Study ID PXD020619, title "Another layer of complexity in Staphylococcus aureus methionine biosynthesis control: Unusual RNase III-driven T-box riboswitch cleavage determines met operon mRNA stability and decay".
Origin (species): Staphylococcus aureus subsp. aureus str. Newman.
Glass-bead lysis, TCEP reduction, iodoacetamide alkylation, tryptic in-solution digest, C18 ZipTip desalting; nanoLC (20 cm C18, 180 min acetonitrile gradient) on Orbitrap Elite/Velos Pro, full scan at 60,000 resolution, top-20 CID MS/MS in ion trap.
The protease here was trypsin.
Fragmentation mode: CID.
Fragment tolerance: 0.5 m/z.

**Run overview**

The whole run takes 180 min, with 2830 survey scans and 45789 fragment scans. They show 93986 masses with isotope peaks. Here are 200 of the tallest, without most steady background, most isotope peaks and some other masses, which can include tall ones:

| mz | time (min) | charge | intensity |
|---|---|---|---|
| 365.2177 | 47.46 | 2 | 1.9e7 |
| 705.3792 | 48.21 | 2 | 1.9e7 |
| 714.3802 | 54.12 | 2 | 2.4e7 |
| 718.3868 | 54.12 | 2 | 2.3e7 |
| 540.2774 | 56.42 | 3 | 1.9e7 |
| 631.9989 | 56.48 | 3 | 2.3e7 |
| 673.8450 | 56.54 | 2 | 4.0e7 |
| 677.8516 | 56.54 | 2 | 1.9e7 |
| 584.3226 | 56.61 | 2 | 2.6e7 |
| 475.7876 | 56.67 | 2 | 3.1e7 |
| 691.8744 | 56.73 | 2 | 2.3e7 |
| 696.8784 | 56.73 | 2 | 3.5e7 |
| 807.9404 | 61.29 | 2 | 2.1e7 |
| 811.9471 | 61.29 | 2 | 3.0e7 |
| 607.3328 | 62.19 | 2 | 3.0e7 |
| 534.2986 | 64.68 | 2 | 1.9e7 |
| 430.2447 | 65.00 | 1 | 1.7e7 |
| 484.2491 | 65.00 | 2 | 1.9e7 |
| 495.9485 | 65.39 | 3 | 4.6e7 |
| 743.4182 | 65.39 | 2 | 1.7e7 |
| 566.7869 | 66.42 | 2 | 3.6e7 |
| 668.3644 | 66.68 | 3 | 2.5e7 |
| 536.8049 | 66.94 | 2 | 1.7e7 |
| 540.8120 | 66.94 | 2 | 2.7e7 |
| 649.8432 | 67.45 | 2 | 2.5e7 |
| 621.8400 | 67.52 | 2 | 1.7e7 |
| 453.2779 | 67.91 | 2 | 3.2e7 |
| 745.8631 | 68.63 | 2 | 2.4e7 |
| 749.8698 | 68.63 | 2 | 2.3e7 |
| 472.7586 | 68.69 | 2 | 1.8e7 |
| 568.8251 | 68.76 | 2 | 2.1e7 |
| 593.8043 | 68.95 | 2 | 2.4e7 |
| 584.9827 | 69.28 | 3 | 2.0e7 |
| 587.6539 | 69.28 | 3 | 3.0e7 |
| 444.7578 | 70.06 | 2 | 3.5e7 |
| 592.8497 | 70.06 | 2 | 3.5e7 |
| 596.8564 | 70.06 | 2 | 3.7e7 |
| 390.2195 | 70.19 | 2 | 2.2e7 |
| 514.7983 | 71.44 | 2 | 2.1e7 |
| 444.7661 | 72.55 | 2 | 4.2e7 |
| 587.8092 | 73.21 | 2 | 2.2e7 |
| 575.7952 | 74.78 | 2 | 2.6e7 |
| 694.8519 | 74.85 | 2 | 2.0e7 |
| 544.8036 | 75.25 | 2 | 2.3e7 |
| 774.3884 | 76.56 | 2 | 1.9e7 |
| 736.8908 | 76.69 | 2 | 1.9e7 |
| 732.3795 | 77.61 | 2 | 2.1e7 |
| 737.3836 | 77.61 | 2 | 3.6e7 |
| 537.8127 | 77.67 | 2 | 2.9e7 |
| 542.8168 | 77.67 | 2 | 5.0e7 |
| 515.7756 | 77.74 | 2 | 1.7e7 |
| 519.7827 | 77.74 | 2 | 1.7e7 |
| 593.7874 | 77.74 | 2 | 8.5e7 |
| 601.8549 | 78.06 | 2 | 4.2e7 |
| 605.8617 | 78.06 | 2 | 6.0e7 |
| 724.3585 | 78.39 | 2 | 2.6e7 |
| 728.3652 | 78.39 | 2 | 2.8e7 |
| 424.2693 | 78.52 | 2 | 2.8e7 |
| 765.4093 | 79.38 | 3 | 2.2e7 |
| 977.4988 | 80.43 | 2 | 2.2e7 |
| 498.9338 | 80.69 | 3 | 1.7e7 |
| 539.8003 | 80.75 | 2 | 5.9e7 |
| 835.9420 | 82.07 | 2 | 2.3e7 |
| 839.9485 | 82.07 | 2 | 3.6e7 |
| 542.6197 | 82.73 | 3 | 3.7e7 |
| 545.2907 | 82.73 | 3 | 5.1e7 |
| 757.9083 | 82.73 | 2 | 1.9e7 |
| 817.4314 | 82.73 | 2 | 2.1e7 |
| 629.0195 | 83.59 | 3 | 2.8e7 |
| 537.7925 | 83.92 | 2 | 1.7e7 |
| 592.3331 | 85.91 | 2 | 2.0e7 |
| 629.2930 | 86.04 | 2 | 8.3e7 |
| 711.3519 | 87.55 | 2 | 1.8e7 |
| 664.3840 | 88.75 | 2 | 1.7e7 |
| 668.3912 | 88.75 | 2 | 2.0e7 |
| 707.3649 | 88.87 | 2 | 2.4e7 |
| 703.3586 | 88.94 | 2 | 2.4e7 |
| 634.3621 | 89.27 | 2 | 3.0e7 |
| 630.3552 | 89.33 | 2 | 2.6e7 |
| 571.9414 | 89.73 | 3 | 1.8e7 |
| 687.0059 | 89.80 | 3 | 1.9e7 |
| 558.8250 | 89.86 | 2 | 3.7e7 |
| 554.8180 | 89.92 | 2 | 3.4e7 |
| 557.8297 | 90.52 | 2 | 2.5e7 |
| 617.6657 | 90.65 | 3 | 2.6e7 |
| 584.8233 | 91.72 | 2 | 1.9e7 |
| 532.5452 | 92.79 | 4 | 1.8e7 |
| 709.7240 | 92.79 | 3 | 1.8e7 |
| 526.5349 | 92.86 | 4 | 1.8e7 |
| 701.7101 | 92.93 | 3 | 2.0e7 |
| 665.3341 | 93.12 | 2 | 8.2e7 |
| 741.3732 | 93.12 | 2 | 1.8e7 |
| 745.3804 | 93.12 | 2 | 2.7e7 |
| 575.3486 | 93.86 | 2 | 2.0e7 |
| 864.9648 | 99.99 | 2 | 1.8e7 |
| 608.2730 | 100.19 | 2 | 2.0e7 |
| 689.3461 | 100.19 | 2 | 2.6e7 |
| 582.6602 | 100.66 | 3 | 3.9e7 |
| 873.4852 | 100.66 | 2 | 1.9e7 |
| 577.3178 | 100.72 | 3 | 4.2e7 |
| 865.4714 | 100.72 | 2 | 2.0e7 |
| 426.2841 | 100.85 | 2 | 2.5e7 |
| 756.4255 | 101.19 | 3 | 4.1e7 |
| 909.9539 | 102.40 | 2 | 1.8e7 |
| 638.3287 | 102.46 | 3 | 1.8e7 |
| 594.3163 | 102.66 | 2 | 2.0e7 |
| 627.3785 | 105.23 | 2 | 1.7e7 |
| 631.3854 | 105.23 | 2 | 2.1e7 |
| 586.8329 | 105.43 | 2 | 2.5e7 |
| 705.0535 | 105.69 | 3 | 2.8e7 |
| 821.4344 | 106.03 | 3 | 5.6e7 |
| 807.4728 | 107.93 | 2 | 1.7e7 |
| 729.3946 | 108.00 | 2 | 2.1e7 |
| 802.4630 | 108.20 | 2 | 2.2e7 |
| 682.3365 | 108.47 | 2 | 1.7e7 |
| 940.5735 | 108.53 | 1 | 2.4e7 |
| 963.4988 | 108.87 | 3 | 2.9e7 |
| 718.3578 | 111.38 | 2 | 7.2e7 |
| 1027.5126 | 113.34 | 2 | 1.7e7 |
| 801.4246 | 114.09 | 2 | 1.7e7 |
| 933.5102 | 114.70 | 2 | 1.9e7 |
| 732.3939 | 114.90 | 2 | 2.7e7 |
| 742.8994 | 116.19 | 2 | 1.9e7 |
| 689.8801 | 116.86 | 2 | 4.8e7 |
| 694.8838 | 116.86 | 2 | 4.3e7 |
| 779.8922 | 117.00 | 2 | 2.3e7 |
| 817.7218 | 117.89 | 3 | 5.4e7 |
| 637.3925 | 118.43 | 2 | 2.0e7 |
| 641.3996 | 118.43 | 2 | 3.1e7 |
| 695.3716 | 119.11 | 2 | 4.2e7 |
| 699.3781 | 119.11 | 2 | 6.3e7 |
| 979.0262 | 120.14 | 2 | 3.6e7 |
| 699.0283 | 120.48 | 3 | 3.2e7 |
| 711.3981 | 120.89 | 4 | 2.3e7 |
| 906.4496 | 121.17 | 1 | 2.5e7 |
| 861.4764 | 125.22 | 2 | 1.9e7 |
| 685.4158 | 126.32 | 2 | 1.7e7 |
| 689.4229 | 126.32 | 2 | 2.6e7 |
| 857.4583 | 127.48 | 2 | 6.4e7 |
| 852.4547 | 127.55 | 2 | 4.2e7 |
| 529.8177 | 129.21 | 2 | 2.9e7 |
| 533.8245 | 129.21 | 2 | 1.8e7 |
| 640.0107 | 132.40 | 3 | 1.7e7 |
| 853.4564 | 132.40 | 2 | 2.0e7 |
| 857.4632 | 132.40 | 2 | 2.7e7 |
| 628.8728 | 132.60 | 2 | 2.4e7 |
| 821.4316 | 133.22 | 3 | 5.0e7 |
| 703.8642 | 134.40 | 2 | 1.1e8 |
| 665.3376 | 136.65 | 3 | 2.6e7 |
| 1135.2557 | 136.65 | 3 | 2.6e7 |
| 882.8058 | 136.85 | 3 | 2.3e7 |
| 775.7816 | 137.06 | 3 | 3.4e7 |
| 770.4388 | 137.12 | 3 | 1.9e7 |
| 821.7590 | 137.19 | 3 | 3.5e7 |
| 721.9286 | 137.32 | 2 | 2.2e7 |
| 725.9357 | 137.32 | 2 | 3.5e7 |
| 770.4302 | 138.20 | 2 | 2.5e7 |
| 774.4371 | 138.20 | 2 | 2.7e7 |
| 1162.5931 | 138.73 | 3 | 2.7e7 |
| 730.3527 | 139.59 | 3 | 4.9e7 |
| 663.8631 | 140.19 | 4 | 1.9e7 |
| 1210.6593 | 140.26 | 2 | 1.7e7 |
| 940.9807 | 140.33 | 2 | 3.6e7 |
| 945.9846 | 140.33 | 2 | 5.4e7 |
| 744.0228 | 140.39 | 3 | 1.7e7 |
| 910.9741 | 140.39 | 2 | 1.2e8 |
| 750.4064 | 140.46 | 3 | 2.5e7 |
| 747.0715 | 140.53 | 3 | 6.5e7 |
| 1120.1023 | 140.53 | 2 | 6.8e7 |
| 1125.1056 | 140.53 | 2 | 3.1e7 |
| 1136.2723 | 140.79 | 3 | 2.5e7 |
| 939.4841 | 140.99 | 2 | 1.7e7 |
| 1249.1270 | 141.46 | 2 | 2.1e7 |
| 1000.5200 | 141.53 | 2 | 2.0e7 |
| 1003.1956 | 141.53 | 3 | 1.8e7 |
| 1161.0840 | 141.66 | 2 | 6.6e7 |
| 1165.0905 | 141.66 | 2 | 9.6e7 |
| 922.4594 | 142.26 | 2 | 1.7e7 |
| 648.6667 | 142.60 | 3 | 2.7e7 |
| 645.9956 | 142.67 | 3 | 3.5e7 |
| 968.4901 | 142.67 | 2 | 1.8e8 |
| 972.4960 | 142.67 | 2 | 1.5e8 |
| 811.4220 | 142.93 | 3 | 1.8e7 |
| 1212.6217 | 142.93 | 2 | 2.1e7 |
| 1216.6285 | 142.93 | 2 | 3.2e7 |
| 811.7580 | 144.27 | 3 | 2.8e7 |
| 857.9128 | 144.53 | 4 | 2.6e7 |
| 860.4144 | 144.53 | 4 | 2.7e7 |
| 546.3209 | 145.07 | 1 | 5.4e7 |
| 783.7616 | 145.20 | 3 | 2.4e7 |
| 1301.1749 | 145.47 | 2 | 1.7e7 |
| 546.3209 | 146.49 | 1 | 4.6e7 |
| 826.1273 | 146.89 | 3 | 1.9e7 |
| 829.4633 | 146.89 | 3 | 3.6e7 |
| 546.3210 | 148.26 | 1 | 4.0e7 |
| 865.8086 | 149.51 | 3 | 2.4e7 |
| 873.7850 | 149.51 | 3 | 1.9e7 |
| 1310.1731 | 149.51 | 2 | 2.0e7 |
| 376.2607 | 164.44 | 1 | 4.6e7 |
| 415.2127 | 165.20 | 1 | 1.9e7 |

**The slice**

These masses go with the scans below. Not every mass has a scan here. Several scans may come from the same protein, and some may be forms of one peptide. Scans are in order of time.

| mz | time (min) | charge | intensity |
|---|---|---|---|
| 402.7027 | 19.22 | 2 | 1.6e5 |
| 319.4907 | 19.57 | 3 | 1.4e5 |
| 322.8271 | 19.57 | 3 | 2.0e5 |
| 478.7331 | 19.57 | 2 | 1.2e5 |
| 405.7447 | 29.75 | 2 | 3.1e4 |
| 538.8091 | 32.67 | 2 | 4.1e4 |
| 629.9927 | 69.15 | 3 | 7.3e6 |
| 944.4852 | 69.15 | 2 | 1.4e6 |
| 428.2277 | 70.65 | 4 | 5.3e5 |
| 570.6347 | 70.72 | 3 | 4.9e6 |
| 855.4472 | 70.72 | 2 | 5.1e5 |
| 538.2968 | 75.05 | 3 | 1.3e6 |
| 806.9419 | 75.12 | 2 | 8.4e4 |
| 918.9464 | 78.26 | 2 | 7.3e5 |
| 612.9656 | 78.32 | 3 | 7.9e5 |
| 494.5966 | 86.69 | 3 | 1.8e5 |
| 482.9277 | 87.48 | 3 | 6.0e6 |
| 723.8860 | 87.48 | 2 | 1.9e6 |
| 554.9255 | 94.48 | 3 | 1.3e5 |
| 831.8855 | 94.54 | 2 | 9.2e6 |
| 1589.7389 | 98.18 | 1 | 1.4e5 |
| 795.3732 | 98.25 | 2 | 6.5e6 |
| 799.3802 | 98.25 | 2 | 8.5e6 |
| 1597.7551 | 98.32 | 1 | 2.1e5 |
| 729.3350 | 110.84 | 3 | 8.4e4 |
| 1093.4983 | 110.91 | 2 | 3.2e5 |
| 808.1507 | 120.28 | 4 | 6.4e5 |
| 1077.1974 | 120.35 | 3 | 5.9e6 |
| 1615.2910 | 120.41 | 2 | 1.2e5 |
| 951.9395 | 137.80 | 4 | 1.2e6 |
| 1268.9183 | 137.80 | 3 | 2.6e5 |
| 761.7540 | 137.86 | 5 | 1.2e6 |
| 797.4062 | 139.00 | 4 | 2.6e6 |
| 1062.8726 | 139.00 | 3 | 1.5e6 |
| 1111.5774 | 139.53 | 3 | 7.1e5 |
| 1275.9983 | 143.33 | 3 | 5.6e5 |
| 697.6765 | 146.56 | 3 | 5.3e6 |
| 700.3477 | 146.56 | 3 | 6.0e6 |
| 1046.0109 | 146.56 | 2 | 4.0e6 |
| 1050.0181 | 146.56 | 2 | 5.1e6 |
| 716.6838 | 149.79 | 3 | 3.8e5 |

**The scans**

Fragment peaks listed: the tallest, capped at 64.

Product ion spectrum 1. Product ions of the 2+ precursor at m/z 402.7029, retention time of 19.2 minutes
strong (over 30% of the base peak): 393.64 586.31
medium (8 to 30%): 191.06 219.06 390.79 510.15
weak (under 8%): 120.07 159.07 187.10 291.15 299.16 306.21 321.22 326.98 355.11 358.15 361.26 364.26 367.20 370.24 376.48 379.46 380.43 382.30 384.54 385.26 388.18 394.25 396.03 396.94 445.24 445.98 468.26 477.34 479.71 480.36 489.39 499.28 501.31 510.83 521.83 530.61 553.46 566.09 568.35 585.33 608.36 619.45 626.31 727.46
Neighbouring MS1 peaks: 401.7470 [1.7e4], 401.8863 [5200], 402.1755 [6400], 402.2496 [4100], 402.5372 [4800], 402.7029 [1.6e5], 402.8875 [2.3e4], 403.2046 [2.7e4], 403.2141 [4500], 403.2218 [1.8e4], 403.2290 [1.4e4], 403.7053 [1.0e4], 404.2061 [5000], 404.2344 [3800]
Explained peaks:
120.07,immonium F
191.06,a2+
219.06,b2+
367.20,y6++
370.24,y3+
393.64,p-H2O++
568.35,y5-H2O+
586.31,y5+
Suggested sequence: AFSENTK(+8.01) [95%]
Source protein: Transketolase (tkt, P66962)

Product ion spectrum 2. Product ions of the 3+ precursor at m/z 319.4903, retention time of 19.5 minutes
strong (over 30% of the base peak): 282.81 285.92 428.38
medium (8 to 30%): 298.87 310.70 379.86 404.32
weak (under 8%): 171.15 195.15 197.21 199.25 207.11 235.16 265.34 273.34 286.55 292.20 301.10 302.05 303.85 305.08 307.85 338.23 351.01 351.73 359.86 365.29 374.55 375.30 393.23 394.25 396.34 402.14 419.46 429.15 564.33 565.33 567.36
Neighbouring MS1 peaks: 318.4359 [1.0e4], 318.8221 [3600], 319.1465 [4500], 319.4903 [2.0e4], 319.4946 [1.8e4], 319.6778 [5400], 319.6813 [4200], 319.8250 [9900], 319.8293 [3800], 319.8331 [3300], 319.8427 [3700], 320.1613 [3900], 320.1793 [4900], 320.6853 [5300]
Explained peaks:
171.15,a2+
282.81,y4++
285.92,y7+++
338.23,y2+
375.30,b4-H2O+
379.86,y6++
393.23,b4+
394.25,b4+ M+1
428.38,y7++
564.33,y4+
565.33,y4+ M+1
Suggested sequence: TPGHPEYR [98%]
Source protein: Transketolase (tkt, P66962)

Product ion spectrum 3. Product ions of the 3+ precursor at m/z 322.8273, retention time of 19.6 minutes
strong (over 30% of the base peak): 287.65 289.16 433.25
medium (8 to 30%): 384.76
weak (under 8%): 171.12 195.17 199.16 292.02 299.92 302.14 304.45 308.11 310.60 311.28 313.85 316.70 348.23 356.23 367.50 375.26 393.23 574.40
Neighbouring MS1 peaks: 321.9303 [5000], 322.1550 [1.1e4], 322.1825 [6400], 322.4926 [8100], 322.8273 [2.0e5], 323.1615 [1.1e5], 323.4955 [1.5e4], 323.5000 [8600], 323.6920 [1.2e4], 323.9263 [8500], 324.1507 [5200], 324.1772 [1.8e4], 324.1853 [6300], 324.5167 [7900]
Compared with scan 2, the neutral mass is about 10.01 Da heavier. The peaks in common include that scan's b4+. Shifted by that mass, divided by the ion's charge: scan 2's y4+ to 574.40, y4++ to 287.65, y6++ to 384.76, y7++ to 433.25, y7+++ to 289.16.
Explained peaks:
171.12,a2+
287.65,y4++
289.16,y7+++
356.23,y5++
384.76,y6++
393.23,b4+
433.25,y7++
574.40,y4+
Suggested sequence: TPGHPEYR(+10.01) [99%]
Source protein: Transketolase (tkt, P66962)

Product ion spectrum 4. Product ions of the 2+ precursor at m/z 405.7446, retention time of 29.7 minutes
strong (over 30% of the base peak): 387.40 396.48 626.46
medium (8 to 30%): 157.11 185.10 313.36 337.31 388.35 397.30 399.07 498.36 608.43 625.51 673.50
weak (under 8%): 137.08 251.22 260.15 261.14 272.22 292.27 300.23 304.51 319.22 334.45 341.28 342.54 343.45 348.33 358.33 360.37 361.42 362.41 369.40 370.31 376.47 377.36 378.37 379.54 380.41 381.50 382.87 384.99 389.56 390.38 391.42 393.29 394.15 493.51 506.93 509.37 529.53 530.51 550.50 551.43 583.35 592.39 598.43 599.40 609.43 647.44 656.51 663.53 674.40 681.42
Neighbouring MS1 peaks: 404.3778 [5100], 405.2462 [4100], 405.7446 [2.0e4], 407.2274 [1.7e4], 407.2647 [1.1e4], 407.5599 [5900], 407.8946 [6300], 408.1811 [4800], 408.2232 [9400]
Explained peaks:
157.11,a2+
185.10,b2+
313.36,b3+
396.48,p-H2O++
498.36,y4+
509.37,b5-H2O+
608.43,y5-H2O+
626.46,y5+
656.51,b6+
Suggested sequence: AIQTLEK(+8.01) [99%]
Source protein: DegV domain-containing protein (P0A0N2)

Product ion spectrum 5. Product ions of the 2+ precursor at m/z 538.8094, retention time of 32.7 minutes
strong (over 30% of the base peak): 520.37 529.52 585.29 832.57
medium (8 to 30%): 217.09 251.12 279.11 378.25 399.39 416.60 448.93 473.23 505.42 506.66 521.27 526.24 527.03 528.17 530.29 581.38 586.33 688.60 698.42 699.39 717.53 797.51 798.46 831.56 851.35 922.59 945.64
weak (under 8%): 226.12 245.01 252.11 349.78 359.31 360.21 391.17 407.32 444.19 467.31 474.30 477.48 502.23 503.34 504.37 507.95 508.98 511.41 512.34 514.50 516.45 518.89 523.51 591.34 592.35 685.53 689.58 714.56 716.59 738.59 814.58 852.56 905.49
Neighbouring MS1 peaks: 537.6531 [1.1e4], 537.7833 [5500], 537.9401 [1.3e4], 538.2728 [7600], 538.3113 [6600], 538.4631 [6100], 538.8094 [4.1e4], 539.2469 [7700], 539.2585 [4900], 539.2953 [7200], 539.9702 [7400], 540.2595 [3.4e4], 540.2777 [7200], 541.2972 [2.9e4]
Explained peaks:
217.09,a2+
226.12,y2+
359.31,y6++
360.21,b3+
467.31,y4+
529.52,p-H2O++
581.38,y5+
717.53,y6+
814.58,y7-H2O+
832.57,y7+
905.49,b8-NH3+
922.59,b8+
945.64,y8+
Suggested sequence: MLDK(+8.01)NQLAK(+8.01) [99%]
Source protein: Probable uridylyltransferase SAV2171 (SAV2171, Q99S95)

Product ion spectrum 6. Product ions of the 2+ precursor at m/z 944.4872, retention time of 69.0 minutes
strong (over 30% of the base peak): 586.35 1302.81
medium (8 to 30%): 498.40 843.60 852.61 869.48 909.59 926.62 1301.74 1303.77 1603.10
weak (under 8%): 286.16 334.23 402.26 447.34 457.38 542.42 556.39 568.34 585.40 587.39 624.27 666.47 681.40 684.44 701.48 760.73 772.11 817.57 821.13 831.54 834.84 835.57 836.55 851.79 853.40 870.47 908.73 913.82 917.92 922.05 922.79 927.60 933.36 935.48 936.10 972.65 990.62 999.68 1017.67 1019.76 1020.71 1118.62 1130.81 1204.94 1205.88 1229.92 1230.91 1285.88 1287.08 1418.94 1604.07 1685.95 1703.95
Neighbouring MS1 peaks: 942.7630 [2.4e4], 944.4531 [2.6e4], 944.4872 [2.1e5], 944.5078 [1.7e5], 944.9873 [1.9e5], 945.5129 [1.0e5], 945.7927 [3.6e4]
Explained peaks:
286.16,y2+
568.34,y5-H2O+
586.35,y5+
587.39,y5+ M+1
681.40,y12++
684.44,y6-NH3+
701.48,y6+
835.57,b8-H2O+
843.60,y15-H2O++ or b16-H2O++
869.48,y8+
870.47,y8+ M+1
935.48,p-H2O++
1017.67,y9-H2O+
1019.76,b9+
1020.71,b9+ M+1
1130.81,y10-H2O+
1285.88,b12-NH3+
1302.81,b12+
1303.77,b12+ M+1
1603.10,b15+
1604.07,b15+ M+1
Suggested sequence: AIPNMNVIR(+10.01)PADGNETR(+10.01) [99%]
Source protein: Transketolase (tkt, P66962)

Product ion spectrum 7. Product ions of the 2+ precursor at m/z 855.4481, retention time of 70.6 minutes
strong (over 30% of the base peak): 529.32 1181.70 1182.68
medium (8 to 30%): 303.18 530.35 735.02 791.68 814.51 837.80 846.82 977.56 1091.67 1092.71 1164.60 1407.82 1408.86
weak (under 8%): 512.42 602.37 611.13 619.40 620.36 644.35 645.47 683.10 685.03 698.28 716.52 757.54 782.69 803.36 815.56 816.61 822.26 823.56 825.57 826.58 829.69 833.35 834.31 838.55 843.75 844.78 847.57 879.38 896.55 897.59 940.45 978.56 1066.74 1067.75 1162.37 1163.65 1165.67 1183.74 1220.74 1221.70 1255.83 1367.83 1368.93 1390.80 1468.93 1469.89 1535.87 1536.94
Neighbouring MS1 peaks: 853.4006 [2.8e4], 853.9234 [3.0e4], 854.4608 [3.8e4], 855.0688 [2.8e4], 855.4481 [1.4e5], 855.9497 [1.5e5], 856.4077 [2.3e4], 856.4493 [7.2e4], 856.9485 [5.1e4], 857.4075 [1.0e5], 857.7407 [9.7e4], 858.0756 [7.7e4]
Explained peaks:
303.18,y2+
512.42,y4-NH3+
529.32,y4+
530.35,y4+ M+1
602.37,b5-NH3+
619.40,b5+
644.35,y5+
645.47,y5+ M+1
716.52,b6-NH3+
735.02,y12++
757.54,y6+
791.68,y13++
814.51,y7+
815.56,y7+ M+1
846.82,p-H2O++
896.55,b7+
897.59,b7+ M+1
977.56,y8+
978.56,y8+ M+1
1066.74,b9+
1067.75,b9+ M+1
1091.67,y9+
1092.71,y9+ M+1
1163.65,b10-H2O+
1164.60,b10-NH3+
1165.67,b10-NH3+ M+1
1181.70,b10+
1182.68,b10+ M+1
1220.74,y10+
1221.70,y10+ M+1
1367.83,y11+
1368.93,y11+ M+1
1390.80,b12-NH3+
1407.82,b12+
1408.86,b12+ M+1
1468.93,y12+
1469.89,y12+ M+1
1535.87,b13+
1536.94,b13+ M+1
Suggested sequence: KLTFENYGLDPEKR [99%]
Source protein: Transketolase (tkt, P66962)

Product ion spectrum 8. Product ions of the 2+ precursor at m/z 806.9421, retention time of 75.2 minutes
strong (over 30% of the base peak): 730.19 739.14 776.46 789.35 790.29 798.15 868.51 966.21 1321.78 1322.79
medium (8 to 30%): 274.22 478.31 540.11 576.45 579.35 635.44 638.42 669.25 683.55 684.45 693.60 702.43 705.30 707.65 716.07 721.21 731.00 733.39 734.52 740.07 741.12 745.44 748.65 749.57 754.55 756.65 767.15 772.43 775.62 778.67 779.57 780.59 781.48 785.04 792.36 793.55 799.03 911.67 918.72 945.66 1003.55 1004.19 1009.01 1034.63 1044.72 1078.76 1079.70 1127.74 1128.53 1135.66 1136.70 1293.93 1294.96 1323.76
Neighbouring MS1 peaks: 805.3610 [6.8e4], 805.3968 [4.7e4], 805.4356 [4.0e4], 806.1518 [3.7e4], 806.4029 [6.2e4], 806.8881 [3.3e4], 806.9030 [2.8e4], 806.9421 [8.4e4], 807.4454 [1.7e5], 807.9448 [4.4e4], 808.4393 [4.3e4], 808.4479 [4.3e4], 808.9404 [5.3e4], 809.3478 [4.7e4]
Explained peaks:
274.22,y2-H2O+
478.31,y3+
579.35,b5+
730.19,b13++
745.44,y6+
781.48,b7+
798.15,p-H2O++
868.51,b8+
1034.63,y9+
1078.76,b10+
1079.70,b10+ M+1
1135.66,b11+
1136.70,b11+ M+1
1321.78,b12+
1322.79,b12+ M+1
Suggested sequence: R(+10.01)VAIEMASPLGWHK(+8.01) [99%]
Source protein: Transketolase (tkt, P66962)

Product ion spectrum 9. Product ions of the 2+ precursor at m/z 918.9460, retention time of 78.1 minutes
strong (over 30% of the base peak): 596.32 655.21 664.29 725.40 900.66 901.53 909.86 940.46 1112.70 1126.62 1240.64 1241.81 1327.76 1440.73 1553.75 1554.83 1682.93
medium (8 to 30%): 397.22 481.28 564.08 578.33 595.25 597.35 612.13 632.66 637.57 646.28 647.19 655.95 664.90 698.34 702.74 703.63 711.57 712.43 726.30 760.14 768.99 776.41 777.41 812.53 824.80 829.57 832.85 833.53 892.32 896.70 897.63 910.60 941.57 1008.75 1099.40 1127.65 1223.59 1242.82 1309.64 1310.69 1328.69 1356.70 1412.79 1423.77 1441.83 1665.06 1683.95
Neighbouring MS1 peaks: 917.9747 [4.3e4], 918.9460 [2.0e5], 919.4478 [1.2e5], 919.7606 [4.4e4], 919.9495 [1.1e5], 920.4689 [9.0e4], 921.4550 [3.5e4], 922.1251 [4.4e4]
Explained peaks:
397.22,y3+
481.28,b4+
564.08,b9++
578.33,b5-H2O+
596.32,b5+
711.57,y6+
725.40,b6+
726.30,b6+ M+1
812.53,b7+
897.63,y7+
909.86,p-H2O++
940.46,b8+
941.57,b8+ M+1
1112.70,y9+
1126.62,b9+
1127.65,b9+ M+1
1223.59,b10-NH3+ or y10-H2O+
1240.64,b10+
1241.81,y10+
1242.82,y10+ M+1
1309.64,b11-H2O+
1310.69,b11-H2O+ M+1
1327.76,b11+
1328.69,b11+ M+1
1356.70,y11+
1412.79,a12+
1423.77,b12-NH3+
1440.73,b12+
1441.83,b12+ M+1
1553.75,b13+
1554.83,b13+ M+1
1682.93,b14+
1683.95,b14+ M+1
Suggested sequence: R(+10.01)ANEDESQWNSLLEK(+8.01) [99%]
Source protein: Transketolase (tkt, P66962)

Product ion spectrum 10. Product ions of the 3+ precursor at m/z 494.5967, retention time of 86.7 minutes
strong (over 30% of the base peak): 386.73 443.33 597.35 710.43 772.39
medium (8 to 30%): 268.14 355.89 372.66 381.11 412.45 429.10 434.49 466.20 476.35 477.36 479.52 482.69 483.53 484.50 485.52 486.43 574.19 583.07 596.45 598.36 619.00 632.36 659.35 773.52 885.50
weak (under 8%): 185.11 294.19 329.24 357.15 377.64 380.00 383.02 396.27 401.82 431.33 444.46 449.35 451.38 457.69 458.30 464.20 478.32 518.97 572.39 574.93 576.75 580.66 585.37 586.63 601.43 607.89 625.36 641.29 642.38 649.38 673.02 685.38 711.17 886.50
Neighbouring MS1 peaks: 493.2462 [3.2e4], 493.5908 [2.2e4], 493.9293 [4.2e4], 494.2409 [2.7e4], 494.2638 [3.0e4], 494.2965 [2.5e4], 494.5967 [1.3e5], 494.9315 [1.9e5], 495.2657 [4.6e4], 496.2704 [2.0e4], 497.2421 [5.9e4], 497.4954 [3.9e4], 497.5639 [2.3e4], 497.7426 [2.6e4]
Explained peaks:
268.14,y2+
355.89,y6++
386.73,b7++
412.45,y7++
434.49,b8-H2O++
443.33,b8++
597.35,y5+
598.36,y5+ M+1
607.89,b11++
641.29,b6-H2O+
659.35,b6+
710.43,y6+
772.39,b7+
773.52,b7+ M+1
885.50,b8+
886.50,b8+ M+1
Suggested sequence: EHTGAYLIVDDLK(+8.01) [75%]
Source protein: DegV domain-containing protein (P0A0N2), if the peptide is right

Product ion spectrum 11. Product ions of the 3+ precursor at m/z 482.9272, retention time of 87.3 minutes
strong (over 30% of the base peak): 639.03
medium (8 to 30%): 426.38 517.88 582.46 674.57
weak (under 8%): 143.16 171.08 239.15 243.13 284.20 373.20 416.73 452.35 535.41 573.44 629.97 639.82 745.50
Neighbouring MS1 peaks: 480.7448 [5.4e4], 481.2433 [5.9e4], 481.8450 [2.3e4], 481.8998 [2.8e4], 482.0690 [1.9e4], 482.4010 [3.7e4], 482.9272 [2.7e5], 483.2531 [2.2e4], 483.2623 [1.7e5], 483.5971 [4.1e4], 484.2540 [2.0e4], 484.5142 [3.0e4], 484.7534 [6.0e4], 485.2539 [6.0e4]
Explained peaks:
171.08,b2+
284.20,b3+
373.20,y6++
426.38,y11+++
452.35,y8++
517.88,y9++
573.44,y10-H2O++
582.46,y10++
629.97,y11-H2O++
639.03,y11++
674.57,y12++
745.50,y6+
Suggested sequence: VAIEMASPLGWHK(+8.01) [99%]
Source protein: Transketolase (tkt, P66962)

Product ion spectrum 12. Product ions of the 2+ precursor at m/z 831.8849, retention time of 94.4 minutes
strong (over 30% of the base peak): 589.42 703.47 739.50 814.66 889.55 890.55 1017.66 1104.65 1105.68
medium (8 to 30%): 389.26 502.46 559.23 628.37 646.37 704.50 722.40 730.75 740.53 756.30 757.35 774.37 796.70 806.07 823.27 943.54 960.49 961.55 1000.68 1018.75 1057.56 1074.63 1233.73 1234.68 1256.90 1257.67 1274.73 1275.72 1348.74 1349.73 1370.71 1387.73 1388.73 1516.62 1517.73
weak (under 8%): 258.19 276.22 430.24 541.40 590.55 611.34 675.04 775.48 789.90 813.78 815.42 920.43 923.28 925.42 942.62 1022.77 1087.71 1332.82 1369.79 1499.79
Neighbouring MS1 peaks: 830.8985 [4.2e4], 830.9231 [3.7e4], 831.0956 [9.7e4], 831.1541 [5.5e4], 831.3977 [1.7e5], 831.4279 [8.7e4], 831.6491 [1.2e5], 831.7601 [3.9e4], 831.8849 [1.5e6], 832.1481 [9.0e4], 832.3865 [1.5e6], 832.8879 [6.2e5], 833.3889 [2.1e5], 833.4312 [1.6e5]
Explained peaks:
258.19,y2-H2O+
276.22,y2+
389.26,y3+
430.24,b4+
502.46,y4+
541.40,b5-H2O+
559.23,b5+
589.42,y5+
590.55,y5+ M+1
628.37,b6-H2O+
646.37,b6+
675.04,y11++
703.47,y6+
704.50,y6+ M+1
739.50,y12++
756.30,b7-H2O+
757.35,b7-NH3+
774.37,b7+
775.48,b7+ M+1
796.70,y13++
823.27,p-H2O++
889.55,y7+
890.55,y7+ M+1
960.49,b8+
961.55,b8+ M+1
1000.68,y8-NH3+
1017.66,y8+
1018.75,y8+ M+1
1057.56,b9-NH3+
1074.63,b9+
1087.71,y9-NH3+
1104.65,y9+
1105.68,y9+ M+1
1233.73,y10+
1234.68,y10+ M+1
1257.67,b11-NH3+
1274.73,b11+
1275.72,b11+ M+1
1348.74,y11+
1349.73,y11+ M+1
1369.79,b12-H2O+
1370.71,b12-NH3+
1387.73,b12+
1388.73,b12+ M+1
1499.79,b13-NH3+
1516.62,b13+
Suggested sequence: ANEDESQWNSLLEK [99%]
Source protein: Transketolase (tkt, P66962)

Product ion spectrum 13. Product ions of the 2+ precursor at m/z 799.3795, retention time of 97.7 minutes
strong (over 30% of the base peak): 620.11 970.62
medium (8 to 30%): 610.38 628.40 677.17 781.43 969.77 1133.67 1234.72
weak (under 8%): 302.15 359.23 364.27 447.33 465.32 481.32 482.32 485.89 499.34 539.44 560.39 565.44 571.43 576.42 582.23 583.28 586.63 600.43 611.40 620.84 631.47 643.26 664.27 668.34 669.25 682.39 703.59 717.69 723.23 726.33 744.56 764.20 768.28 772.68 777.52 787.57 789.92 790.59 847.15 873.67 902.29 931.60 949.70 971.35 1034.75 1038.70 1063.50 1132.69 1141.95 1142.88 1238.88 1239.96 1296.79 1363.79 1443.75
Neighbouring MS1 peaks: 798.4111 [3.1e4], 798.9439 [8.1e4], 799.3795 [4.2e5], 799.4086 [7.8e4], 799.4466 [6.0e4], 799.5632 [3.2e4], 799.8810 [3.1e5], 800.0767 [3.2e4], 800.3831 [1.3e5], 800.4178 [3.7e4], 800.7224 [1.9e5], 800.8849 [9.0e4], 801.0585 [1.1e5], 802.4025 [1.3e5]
Explained peaks:
364.27,b3+
447.33,b4-H2O+
465.32,b4+
485.89,y8++
560.39,y4+
600.43,a5+
610.38,b5-H2O+
611.40,b5-H2O+ M+1
628.40,b5+
631.47,y5+
744.56,y6+
790.59,p-H2O++
970.62,y8+
1133.67,y9+
1234.72,y10+
1363.79,y11+
1443.75,b12+
Suggested sequence: YAETYPELAEEFK(+8.01) [99%]
Source protein: Transketolase (tkt, P66962)

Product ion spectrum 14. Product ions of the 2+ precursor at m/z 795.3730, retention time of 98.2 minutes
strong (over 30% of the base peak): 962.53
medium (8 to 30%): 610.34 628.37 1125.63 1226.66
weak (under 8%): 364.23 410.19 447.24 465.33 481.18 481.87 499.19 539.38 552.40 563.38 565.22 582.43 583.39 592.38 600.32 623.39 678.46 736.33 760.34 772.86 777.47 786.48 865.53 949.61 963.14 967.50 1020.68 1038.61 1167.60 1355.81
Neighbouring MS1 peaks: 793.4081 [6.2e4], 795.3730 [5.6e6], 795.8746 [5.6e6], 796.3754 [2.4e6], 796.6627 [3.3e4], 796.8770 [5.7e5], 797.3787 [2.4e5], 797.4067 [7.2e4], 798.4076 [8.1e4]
Relative to scan 13, this peptide measures about 8.01 Da lighter. Recurring here: scan 13's b3+, b4+ and b5+. Shifted by that mass, divided by the ion's charge: scan 13's y4+ to 552.40, y5+ to 623.39, y6+ to 736.33, y8+ to 962.53, y8++ to 481.87.
Explained peaks:
364.23,b3+
447.24,b4-H2O+
465.33,b4+
481.87,y8++
552.40,y4+
600.32,a5+
610.34,b5-H2O+
623.39,y5+
628.37,b5+
678.46,y11++
736.33,y6+
786.48,p-H2O++
962.53,y8+
967.50,b8+
1038.61,b9+
1125.63,y9+
1167.60,b10+
1226.66,y10+
1355.81,y11+
Suggested sequence: YAETYPELAEEFK [99%]
Source protein: Transketolase (tkt, P66962)

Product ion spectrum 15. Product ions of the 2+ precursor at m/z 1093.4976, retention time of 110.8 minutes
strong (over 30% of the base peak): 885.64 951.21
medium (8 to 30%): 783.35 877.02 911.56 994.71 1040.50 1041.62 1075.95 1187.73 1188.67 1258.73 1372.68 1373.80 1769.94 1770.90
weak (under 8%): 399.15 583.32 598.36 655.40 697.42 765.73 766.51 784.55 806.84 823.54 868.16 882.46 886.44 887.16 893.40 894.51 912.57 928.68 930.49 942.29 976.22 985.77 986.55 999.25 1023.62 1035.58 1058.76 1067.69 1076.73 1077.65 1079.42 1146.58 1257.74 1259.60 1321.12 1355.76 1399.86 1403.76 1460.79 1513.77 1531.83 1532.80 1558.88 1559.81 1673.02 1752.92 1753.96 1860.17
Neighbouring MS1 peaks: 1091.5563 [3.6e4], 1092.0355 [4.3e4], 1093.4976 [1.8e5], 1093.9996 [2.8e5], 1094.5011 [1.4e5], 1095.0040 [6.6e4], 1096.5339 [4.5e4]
Explained peaks:
655.40,y5+
783.35,y6+
885.64,y14++
893.40,y7-H2O+
894.51,y7-NH3+
911.56,y7+ or b8-NH3+
928.68,b8+
951.21,y15++
994.71,y16++
1023.62,y8-NH3+
1040.50,y8+
1041.62,y8+ M+1
1146.58,b10+
1187.73,y9+
1188.67,y9+ M+1
1257.74,b11-H2O+
1258.73,y10+
1259.60,y10+ M+1
1355.76,y11-NH3+
1372.68,y11+
1373.80,y11+ M+1
1403.76,b12+
1513.77,b13-H2O+
1531.83,b13+
1532.80,b13+ M+1
1558.88,y12+
1559.81,y12+ M+1
1673.02,y13+
1752.92,y14-NH3+
1753.96,y14-NH3+ M+1
1769.94,y14+
1770.90,y14+ M+1
Suggested sequence: VVSMPNWNAFEQQSEEYK [99%]
Source protein: Transketolase (tkt, P66962)

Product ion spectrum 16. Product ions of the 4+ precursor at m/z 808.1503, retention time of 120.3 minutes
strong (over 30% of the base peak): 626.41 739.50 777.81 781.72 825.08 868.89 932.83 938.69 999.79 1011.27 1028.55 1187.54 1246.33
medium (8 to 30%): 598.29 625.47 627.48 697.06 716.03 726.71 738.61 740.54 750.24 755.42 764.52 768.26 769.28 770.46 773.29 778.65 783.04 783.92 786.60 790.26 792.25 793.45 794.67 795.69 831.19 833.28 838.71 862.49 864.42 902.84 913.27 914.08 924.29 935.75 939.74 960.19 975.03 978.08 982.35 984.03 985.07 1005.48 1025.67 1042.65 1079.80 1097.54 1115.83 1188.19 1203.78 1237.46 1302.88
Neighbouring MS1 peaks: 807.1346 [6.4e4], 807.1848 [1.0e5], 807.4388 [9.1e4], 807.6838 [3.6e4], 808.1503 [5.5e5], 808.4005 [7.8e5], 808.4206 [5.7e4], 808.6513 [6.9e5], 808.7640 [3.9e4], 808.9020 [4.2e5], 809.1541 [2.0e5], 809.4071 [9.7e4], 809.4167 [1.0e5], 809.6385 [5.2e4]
Explained peaks:
626.41,y6+
627.48,y6+ M+1
739.50,y7+
740.54,y7+ M+1
838.71,y8+
914.08,y16++
938.69,y24+++ or b16++
978.08,y17++
999.79,b9+
1011.27,y26+++
1042.65,y18++
1246.33,b21++
1302.88,b22++
Suggested sequence: VVSMPNWNAFEQQSEEYK(+8.01)ESVIPSSVTK(+8.01) [90%]
Source protein: Transketolase (tkt, P66962)

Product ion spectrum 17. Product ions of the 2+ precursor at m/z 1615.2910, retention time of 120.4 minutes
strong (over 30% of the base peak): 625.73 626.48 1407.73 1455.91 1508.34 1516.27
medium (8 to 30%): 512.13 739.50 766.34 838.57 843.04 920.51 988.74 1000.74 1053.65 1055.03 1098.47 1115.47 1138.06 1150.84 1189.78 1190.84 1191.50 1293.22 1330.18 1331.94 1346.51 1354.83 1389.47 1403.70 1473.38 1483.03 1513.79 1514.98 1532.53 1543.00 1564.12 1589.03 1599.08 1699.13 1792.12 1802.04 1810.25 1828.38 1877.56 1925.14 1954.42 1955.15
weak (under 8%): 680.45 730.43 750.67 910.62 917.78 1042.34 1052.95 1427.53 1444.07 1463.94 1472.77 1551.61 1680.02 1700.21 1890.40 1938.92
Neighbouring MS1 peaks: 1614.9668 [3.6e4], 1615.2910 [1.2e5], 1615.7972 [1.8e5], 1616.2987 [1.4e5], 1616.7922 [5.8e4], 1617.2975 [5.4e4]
Same neutral mass as scan 16, in a different charge state and at about the same time. Recurring here: that scan's y6+, y7+, y8+ and y18++.
Explained peaks:
512.13,y5-NH3+
626.48,y6+
739.50,y7+
838.57,y8+
910.62,b8-H2O+
1042.34,y18++
1403.70,b12+
1463.94,y25-H2O++
1472.77,y25++
1483.03,y13+
1513.79,b13-H2O+
1516.27,y26++
1699.13,y15+
1700.21,y15+ M+1
1955.15,y17+
Suggested sequence: VVSMPNWNAFEQQSEEYK(+8.01)ESVIPSSVTK(+8.01) [90%]
Source protein: Transketolase (tkt, P66962)

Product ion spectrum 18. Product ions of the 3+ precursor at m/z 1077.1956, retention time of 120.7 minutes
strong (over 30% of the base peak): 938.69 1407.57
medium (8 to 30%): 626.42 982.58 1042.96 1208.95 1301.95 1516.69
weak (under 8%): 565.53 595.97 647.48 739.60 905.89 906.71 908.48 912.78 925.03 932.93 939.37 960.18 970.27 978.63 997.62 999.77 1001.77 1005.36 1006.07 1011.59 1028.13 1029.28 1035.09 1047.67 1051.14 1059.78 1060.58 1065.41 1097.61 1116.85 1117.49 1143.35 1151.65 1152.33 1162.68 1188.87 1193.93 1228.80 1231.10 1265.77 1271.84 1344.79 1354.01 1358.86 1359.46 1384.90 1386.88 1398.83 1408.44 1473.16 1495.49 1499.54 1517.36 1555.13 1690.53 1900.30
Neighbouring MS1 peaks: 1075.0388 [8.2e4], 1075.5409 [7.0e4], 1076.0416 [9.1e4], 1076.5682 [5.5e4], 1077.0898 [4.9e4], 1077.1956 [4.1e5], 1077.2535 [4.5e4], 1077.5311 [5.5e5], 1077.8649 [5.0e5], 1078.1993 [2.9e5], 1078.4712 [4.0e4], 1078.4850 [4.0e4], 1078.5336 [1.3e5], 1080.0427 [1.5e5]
Same neutral mass as scan 17, in a different charge state and at about the same time. The peaks in common include that scan's y6+, y7+, y25++ and y26++.
Explained peaks:
595.97,y11++
626.42,y6+
739.60,y7+
908.48,y9-NH3+
938.69,y24+++ or b16++
982.58,b9-NH3+ or y25+++
1042.96,y18++
1151.65,y20++
1208.95,y21++
1301.95,y22++
1407.57,y24++
1473.16,y25++
1516.69,y26++
Suggested sequence: VVSMPNWNAFEQQSEEYK(+8.01)ESVIPSSVTK(+8.01) [90%]
Source protein: Transketolase (tkt, P66962)

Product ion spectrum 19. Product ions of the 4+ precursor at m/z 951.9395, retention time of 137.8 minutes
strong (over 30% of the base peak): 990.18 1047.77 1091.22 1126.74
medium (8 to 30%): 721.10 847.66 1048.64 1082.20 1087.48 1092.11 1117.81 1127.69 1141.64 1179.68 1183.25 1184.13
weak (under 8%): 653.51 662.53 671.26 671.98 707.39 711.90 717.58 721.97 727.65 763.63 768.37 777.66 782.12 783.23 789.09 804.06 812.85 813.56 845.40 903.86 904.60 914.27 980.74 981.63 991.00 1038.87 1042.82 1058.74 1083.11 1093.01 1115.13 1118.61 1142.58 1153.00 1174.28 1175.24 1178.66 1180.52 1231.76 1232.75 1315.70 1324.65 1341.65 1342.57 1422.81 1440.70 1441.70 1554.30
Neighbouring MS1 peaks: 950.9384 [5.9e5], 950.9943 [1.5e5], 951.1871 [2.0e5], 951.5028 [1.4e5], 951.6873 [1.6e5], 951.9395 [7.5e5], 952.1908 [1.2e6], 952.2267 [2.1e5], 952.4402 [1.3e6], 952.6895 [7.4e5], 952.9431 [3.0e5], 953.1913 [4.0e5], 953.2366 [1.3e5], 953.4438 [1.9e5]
Explained peaks:
721.10,b12++
768.37,y7+
847.66,y16++ or b15-H2O++
990.18,y19++
1047.77,y20++
1091.22,y21++
1117.81,y22-H2O++ or y22-NH3++
1126.74,y22++
1179.68,b33+++
1183.25,y23++
1232.75,y24++
1341.65,b11+
1342.57,b11+ M+1
1440.70,b12+
1441.70,b12+ M+1
Suggested sequence: EGYNVVDHYTYVLASDGDLMEGISHEAASFAGHNK(+8.01) [99%]
Source protein: Transketolase (tkt, P66962)

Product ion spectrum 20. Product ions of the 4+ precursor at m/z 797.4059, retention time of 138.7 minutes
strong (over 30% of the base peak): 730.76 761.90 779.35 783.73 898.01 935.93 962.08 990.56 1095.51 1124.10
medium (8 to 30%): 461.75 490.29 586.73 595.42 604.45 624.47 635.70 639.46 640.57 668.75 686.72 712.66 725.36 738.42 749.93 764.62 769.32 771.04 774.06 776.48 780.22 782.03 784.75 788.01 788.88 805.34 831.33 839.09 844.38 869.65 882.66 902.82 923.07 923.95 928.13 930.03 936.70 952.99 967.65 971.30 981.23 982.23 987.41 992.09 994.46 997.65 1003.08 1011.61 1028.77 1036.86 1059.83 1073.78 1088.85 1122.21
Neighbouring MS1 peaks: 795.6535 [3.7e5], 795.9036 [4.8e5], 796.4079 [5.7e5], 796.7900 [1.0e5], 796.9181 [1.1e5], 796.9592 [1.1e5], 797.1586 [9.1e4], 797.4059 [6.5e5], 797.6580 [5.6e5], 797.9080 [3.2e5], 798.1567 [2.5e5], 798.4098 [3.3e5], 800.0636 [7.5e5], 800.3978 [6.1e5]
Explained peaks:
604.45,b12++
639.46,b6+
738.42,b7+
783.73,y24+++
869.65,y17++
898.01,y18++
962.08,y19++
990.56,y20++
997.65,b10+
1095.51,y22++
1124.10,y23++
Suggested sequence: HTDGVEVTTGPLGQGFAMSVGLALAEDHLAGK(+8.01) [90%]
Source protein: Transketolase (tkt, P66962)

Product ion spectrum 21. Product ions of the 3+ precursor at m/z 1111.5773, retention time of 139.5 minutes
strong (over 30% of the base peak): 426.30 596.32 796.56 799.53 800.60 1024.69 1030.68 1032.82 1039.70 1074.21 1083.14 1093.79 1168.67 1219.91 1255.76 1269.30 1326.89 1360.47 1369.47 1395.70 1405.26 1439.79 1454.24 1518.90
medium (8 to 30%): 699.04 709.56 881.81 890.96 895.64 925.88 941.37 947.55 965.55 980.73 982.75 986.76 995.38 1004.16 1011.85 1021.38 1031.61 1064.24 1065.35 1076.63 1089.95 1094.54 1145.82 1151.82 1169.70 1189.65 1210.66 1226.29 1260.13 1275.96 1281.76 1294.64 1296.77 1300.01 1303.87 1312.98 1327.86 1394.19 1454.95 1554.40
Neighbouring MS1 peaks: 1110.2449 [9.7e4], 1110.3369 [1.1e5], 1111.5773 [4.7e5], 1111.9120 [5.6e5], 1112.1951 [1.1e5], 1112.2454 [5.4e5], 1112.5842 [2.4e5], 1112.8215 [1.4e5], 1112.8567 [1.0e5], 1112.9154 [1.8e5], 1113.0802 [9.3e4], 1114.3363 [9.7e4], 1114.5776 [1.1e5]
Explained peaks:
426.30,y4+
596.32,y6+
709.56,y7+
796.56,y8+
890.96,b16++
895.64,y9+
947.55,b17++
1004.16,b18++
1024.69,y10+
1030.68,b19-H2O++
1039.70,b19++
1074.21,b20-H2O++
1083.14,b20++
1168.67,y12+
1169.70,y12+ M+1
1210.66,b23-H2O++
1219.91,b23++
1255.76,y13+
1269.30,b24++
1294.64,b12+
1303.87,b25-H2O++
1312.98,b25++
1326.89,y14+
1327.86,y14+ M+1
1360.47,b26-H2O++
1369.47,b26++
1439.79,y15+
1454.24,b28++
1518.90,b29++
1554.40,b30++
Suggested sequence: K(+8.01)GAYTVYGSEETPEFLLLASGSEVSLAVEAAK(+8.01) [90%]
Source protein: Transketolase (tkt, P66962)

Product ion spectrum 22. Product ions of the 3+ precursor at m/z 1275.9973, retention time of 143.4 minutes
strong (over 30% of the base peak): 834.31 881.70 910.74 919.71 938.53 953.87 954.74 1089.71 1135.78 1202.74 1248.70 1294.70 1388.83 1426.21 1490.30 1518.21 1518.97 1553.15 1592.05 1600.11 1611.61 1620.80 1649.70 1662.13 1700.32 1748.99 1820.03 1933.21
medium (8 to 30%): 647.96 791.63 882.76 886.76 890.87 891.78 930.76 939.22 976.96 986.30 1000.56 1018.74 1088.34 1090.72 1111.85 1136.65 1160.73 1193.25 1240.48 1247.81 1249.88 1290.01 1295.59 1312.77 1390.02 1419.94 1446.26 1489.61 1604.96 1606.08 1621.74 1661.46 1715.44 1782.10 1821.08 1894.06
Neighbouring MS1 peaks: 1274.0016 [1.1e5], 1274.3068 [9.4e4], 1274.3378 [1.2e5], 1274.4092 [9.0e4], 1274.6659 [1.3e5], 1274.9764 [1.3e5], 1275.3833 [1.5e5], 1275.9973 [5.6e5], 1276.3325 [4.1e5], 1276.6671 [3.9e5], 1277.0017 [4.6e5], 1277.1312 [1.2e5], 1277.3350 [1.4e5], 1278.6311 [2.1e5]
Relative to scan 21, this peptide measures about 493.26 Da heavier. The peaks in common include scan 21's b12+ and b25++. Moved by the same mass: that scan's y4+ to 919.71 (y8+ here), y6+ to 1089.71 (y10+ here), y7+ to 1202.74 (y11+ here), y8+ to 1290.01 (y12+ here), y9+ to 1388.83 (y13+ here).
Explained peaks:
647.96,b12++
791.63,b7+
910.74,y18++
919.71,y8+
1000.56,y9-H2O+
1018.74,y9+
1089.71,y10+
1090.72,y10+ M+1
1111.85,b21++
1202.74,y11+
1290.01,y12+
1294.70,b12+
1295.59,b12+ M+1
1312.77,b25++
1388.83,y13+
1390.02,y13+ M+1
1446.26,y27++
1518.21,y29++ or y14+
1600.11,y30++
1604.96,y15+
1606.08,y15+ M+1
1649.70,y31++
1662.13,y16+
1700.32,y32++
1715.44,b33++
1748.99,y17+
1820.03,y18+
1821.08,y18+ M+1
1894.06,b17+
1933.21,y19+
Suggested sequence: K(+8.01)GAYTVYGSEETPEFLLLASGSEVSLAVEAAK(+8.01)DLEK(+8.01) [99%]
Source protein: Transketolase (tkt, P66962)

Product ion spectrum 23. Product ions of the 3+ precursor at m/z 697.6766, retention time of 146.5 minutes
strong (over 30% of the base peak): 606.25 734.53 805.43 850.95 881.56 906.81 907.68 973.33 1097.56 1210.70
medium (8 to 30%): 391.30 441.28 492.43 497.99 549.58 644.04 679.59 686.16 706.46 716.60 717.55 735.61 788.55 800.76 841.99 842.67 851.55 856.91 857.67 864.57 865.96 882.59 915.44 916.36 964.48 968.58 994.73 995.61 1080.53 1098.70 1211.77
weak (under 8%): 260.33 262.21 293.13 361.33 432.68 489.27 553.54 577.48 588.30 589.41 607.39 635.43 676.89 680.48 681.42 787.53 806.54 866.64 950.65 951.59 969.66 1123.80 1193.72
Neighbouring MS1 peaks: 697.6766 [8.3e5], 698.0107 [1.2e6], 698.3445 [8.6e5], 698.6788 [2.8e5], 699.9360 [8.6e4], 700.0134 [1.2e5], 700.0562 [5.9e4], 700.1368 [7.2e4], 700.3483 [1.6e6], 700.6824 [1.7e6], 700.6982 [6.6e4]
Explained peaks:
260.33,y2+
262.21,b2+
361.33,b3+
391.30,y3+
441.28,y7++
492.43,y4+
497.99,y8++
549.58,b9++
553.54,y9-H2O++
577.48,b5+
606.25,b10++ or y5+
644.04,y10++
679.59,b11++
706.46,b6+
717.55,y6-NH3+
734.53,y6+
735.61,y6+ M+1
787.53,b7-H2O+
788.55,b7-NH3+
800.76,b13++
805.43,b7+
806.54,b7+ M+1
841.99,b14-H2O++
850.95,b14++
864.57,y7-NH3+
865.96,y14++
881.56,y7+
882.59,y7+ M+1
915.44,y15++
951.59,b8-NH3+
968.58,b8+
969.66,b8+ M+1
973.33,b16++
994.73,y8+
995.61,y8+ M+1
1080.53,b9-NH3+
1097.56,b9+
1098.70,b9+ M+1
1123.80,y9+
1193.72,b10-NH3+
1210.70,b10+
1211.77,b10+ M+1
Suggested sequence: FNVSEEVYEIFQNTMLK [99%]
Source protein: Transketolase (tkt, P66962)

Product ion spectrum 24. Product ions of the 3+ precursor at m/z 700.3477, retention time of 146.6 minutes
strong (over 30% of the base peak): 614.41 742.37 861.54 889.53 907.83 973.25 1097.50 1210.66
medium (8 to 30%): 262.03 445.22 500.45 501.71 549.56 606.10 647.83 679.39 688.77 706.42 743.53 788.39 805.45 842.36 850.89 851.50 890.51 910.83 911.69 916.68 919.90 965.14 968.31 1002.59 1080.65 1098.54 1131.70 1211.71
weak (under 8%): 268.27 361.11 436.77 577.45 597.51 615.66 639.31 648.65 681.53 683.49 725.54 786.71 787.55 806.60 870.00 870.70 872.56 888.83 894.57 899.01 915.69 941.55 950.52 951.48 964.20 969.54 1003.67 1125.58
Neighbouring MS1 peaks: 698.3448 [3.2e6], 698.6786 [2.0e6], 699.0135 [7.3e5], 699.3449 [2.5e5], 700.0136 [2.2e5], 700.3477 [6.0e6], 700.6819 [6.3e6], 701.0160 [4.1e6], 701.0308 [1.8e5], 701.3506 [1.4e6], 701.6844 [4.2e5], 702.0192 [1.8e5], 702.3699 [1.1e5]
Against scan 23, this peptide measures about 8.01 Da heavier. The peaks in common include scan 23's b6+, b7+, b9+, b9++, b10+, b11++, b14++ and b16++. Moved by the same mass, divided by the ion's charge: scan 23's y2+ to 268.27, y4+ to 500.45, y6+ to 742.37, y7+ to 889.53, y7++ to 445.22.
Explained peaks:
262.03,b2+
268.27,y2+
361.11,b3+
445.22,y7++
500.45,y4+
501.71,y8++
549.56,b9++
577.45,b5+
606.10,b10++
614.41,y5+
647.83,y10++
679.39,b11++
706.42,b6+
742.37,y6+
788.39,b7-NH3+
805.45,b7+
806.60,b7+ M+1
850.89,b14++
870.00,y14++
872.56,y7-NH3+
889.53,y7+
890.51,y7+ M+1
916.68,b15++
919.90,y15++
950.52,b8-H2O+
951.48,b8-NH3+
973.25,b16++
1002.59,y8+
1003.67,y8+ M+1
1097.50,b9+
1098.54,b9+ M+1
1131.70,y9+
1210.66,b10+
1211.71,b10+ M+1
Suggested sequence: FNVSEEVYEIFQNTMLK(+8.01) [99%]
Source protein: Transketolase (tkt, P66962)

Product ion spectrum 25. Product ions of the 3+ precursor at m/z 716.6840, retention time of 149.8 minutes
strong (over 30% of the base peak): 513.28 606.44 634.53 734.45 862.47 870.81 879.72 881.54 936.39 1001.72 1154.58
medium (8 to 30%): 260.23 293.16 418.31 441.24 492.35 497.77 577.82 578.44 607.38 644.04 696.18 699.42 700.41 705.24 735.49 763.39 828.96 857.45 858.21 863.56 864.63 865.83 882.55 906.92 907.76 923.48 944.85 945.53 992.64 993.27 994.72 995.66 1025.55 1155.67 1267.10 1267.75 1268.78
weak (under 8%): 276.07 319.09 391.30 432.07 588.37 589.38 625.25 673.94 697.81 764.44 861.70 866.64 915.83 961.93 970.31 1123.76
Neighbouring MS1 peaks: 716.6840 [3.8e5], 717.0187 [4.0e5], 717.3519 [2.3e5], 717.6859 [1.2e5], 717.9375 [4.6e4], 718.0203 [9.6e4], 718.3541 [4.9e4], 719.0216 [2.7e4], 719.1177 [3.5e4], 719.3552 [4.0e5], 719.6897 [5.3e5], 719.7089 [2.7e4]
Compared with scan 23, this peptide measures about 57.02 Da heavier. The peaks in common include that scan's y4+, y6+, y7+, y8+, y8++, y9+, y10++ and y15++. Shifted by that mass: that scan's b2+ to 319.09, b3+ to 418.31, b6+ to 763.39, b7+ to 862.47, b8+ to 1025.55.
Explained peaks:
260.23,y2+
319.09,b2+
391.30,y3+
418.31,b3+
492.35,y4+
497.77,y8++
513.28,b8++
577.82,b9++
588.37,y5-H2O+
606.44,y5+
607.38,y5+ M+1
634.53,b10++
644.04,y10++
734.45,y6+
735.49,y6+ M+1
763.39,b6+
764.44,b6+ M+1
828.96,b13++
862.47,b7+
870.81,b14-H2O++
879.72,b14++
881.54,y7+
882.55,y7+ M+1
915.83,y15++
992.64,b16-H2O++
994.72,y8+
995.66,y8+ M+1
1001.72,b16++
1025.55,b8+
1123.76,y9+
1154.58,b9+
1155.67,b9+ M+1
1267.75,b10+
1268.78,b10+ M+1
Suggested sequence: (+57.02)-FNVSEEVYEIFQNTMLK [75%]
Source protein: Transketolase (tkt, P66962), if the peptide is right

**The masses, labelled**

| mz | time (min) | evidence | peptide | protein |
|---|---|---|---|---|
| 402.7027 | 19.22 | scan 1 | AFSENTK(+8.01) | tkt |
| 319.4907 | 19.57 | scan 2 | TPGHPEYR | tkt |
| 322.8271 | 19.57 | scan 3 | TPGHPEYR(+10.01) | tkt |
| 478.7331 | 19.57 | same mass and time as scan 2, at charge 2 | TPGHPEYR | tkt |
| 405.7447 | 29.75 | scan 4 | AIQTLEK(+8.01) | DegV domain-containing protein (P0A0N2) |
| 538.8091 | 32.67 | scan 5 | MLDK(+8.01)NQLAK(+8.01) | SAV2171 |
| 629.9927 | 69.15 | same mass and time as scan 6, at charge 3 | AIPNMNVIR(+10.01)PADGNETR(+10.01) | tkt |
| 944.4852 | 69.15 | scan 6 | AIPNMNVIR(+10.01)PADGNETR(+10.01) | tkt |
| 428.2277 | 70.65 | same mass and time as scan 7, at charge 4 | KLTFENYGLDPEKR | tkt |
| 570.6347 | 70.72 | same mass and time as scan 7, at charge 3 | KLTFENYGLDPEKR | tkt |
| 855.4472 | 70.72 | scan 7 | KLTFENYGLDPEKR | tkt |
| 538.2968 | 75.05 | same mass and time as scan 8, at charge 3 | R(+10.01)VAIEMASPLGWHK(+8.01) | tkt |
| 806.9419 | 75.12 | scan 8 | R(+10.01)VAIEMASPLGWHK(+8.01) | tkt |
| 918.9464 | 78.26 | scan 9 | R(+10.01)ANEDESQWNSLLEK(+8.01) | tkt |
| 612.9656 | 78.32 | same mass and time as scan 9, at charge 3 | R(+10.01)ANEDESQWNSLLEK(+8.01) | tkt |
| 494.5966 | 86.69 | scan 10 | EHTGAYLIVDDLK(+8.01) (uncertain) | DegV domain-containing protein (P0A0N2), if the peptide is right |
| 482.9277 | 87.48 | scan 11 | VAIEMASPLGWHK(+8.01) | tkt |
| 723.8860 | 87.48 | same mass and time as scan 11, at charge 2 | VAIEMASPLGWHK(+8.01) | tkt |
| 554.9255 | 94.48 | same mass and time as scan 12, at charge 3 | ANEDESQWNSLLEK | tkt |
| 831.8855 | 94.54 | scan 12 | ANEDESQWNSLLEK | tkt |
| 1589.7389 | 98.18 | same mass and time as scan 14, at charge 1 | YAETYPELAEEFK | tkt |
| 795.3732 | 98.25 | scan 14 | YAETYPELAEEFK | tkt |
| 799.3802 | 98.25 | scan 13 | YAETYPELAEEFK(+8.01) | tkt |
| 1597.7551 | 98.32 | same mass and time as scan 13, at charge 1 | YAETYPELAEEFK(+8.01) | tkt |
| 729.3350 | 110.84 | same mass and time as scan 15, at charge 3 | VVSMPNWNAFEQQSEEYK | tkt |
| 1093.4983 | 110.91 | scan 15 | VVSMPNWNAFEQQSEEYK | tkt |
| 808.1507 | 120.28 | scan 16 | VVSMPNWNAFEQQSEEYK(+8.01)ESVIPSSVTK(+8.01) | tkt |
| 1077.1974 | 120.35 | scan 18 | VVSMPNWNAFEQQSEEYK(+8.01)ESVIPSSVTK(+8.01) | tkt |
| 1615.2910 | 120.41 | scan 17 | VVSMPNWNAFEQQSEEYK(+8.01)ESVIPSSVTK(+8.01) | tkt |
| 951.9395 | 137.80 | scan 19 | EGYNVVDHYTYVLASDGDLMEGISHEAASFAGHNK(+8.01) | tkt |
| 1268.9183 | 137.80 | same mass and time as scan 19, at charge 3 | EGYNVVDHYTYVLASDGDLMEGISHEAASFAGHNK(+8.01) | tkt |
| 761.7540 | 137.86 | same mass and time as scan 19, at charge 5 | EGYNVVDHYTYVLASDGDLMEGISHEAASFAGHNK(+8.01) | tkt |
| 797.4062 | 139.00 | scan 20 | HTDGVEVTTGPLGQGFAMSVGLALAEDHLAGK(+8.01) | tkt |
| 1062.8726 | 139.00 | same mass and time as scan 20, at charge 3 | HTDGVEVTTGPLGQGFAMSVGLALAEDHLAGK(+8.01) | tkt |
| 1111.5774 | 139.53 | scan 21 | K(+8.01)GAYTVYGSEETPEFLLLASGSEVSLAVEAAK(+8.01) | tkt |
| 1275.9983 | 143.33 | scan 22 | K(+8.01)GAYTVYGSEETPEFLLLASGSEVSLAVEAAK(+8.01)DLEK(+8.01) | tkt |
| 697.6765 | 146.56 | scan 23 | FNVSEEVYEIFQNTMLK | tkt |
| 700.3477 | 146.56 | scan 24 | FNVSEEVYEIFQNTMLK(+8.01) | tkt |
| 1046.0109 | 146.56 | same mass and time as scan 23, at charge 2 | FNVSEEVYEIFQNTMLK | tkt |
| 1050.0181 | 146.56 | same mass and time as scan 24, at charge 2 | FNVSEEVYEIFQNTMLK(+8.01) | tkt |
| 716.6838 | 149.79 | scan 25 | (+57.02)-FNVSEEVYEIFQNTMLK (uncertain) | tkt, if the peptide is right |

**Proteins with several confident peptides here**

- Scans 1, 2, 3, 6, 7, 8, 9, 11, 12, 13, 14, 15, 16, 17, 18, 19, 20, 21, 22, 23 and 24: 16 peptides of Transketolase (tkt, P66962). These scans cover residues 98-137, 141-175, 197-203, 271-329, 483-499, 538-573 and 580-621 of its 662 residues. Scan 25 may belong here too.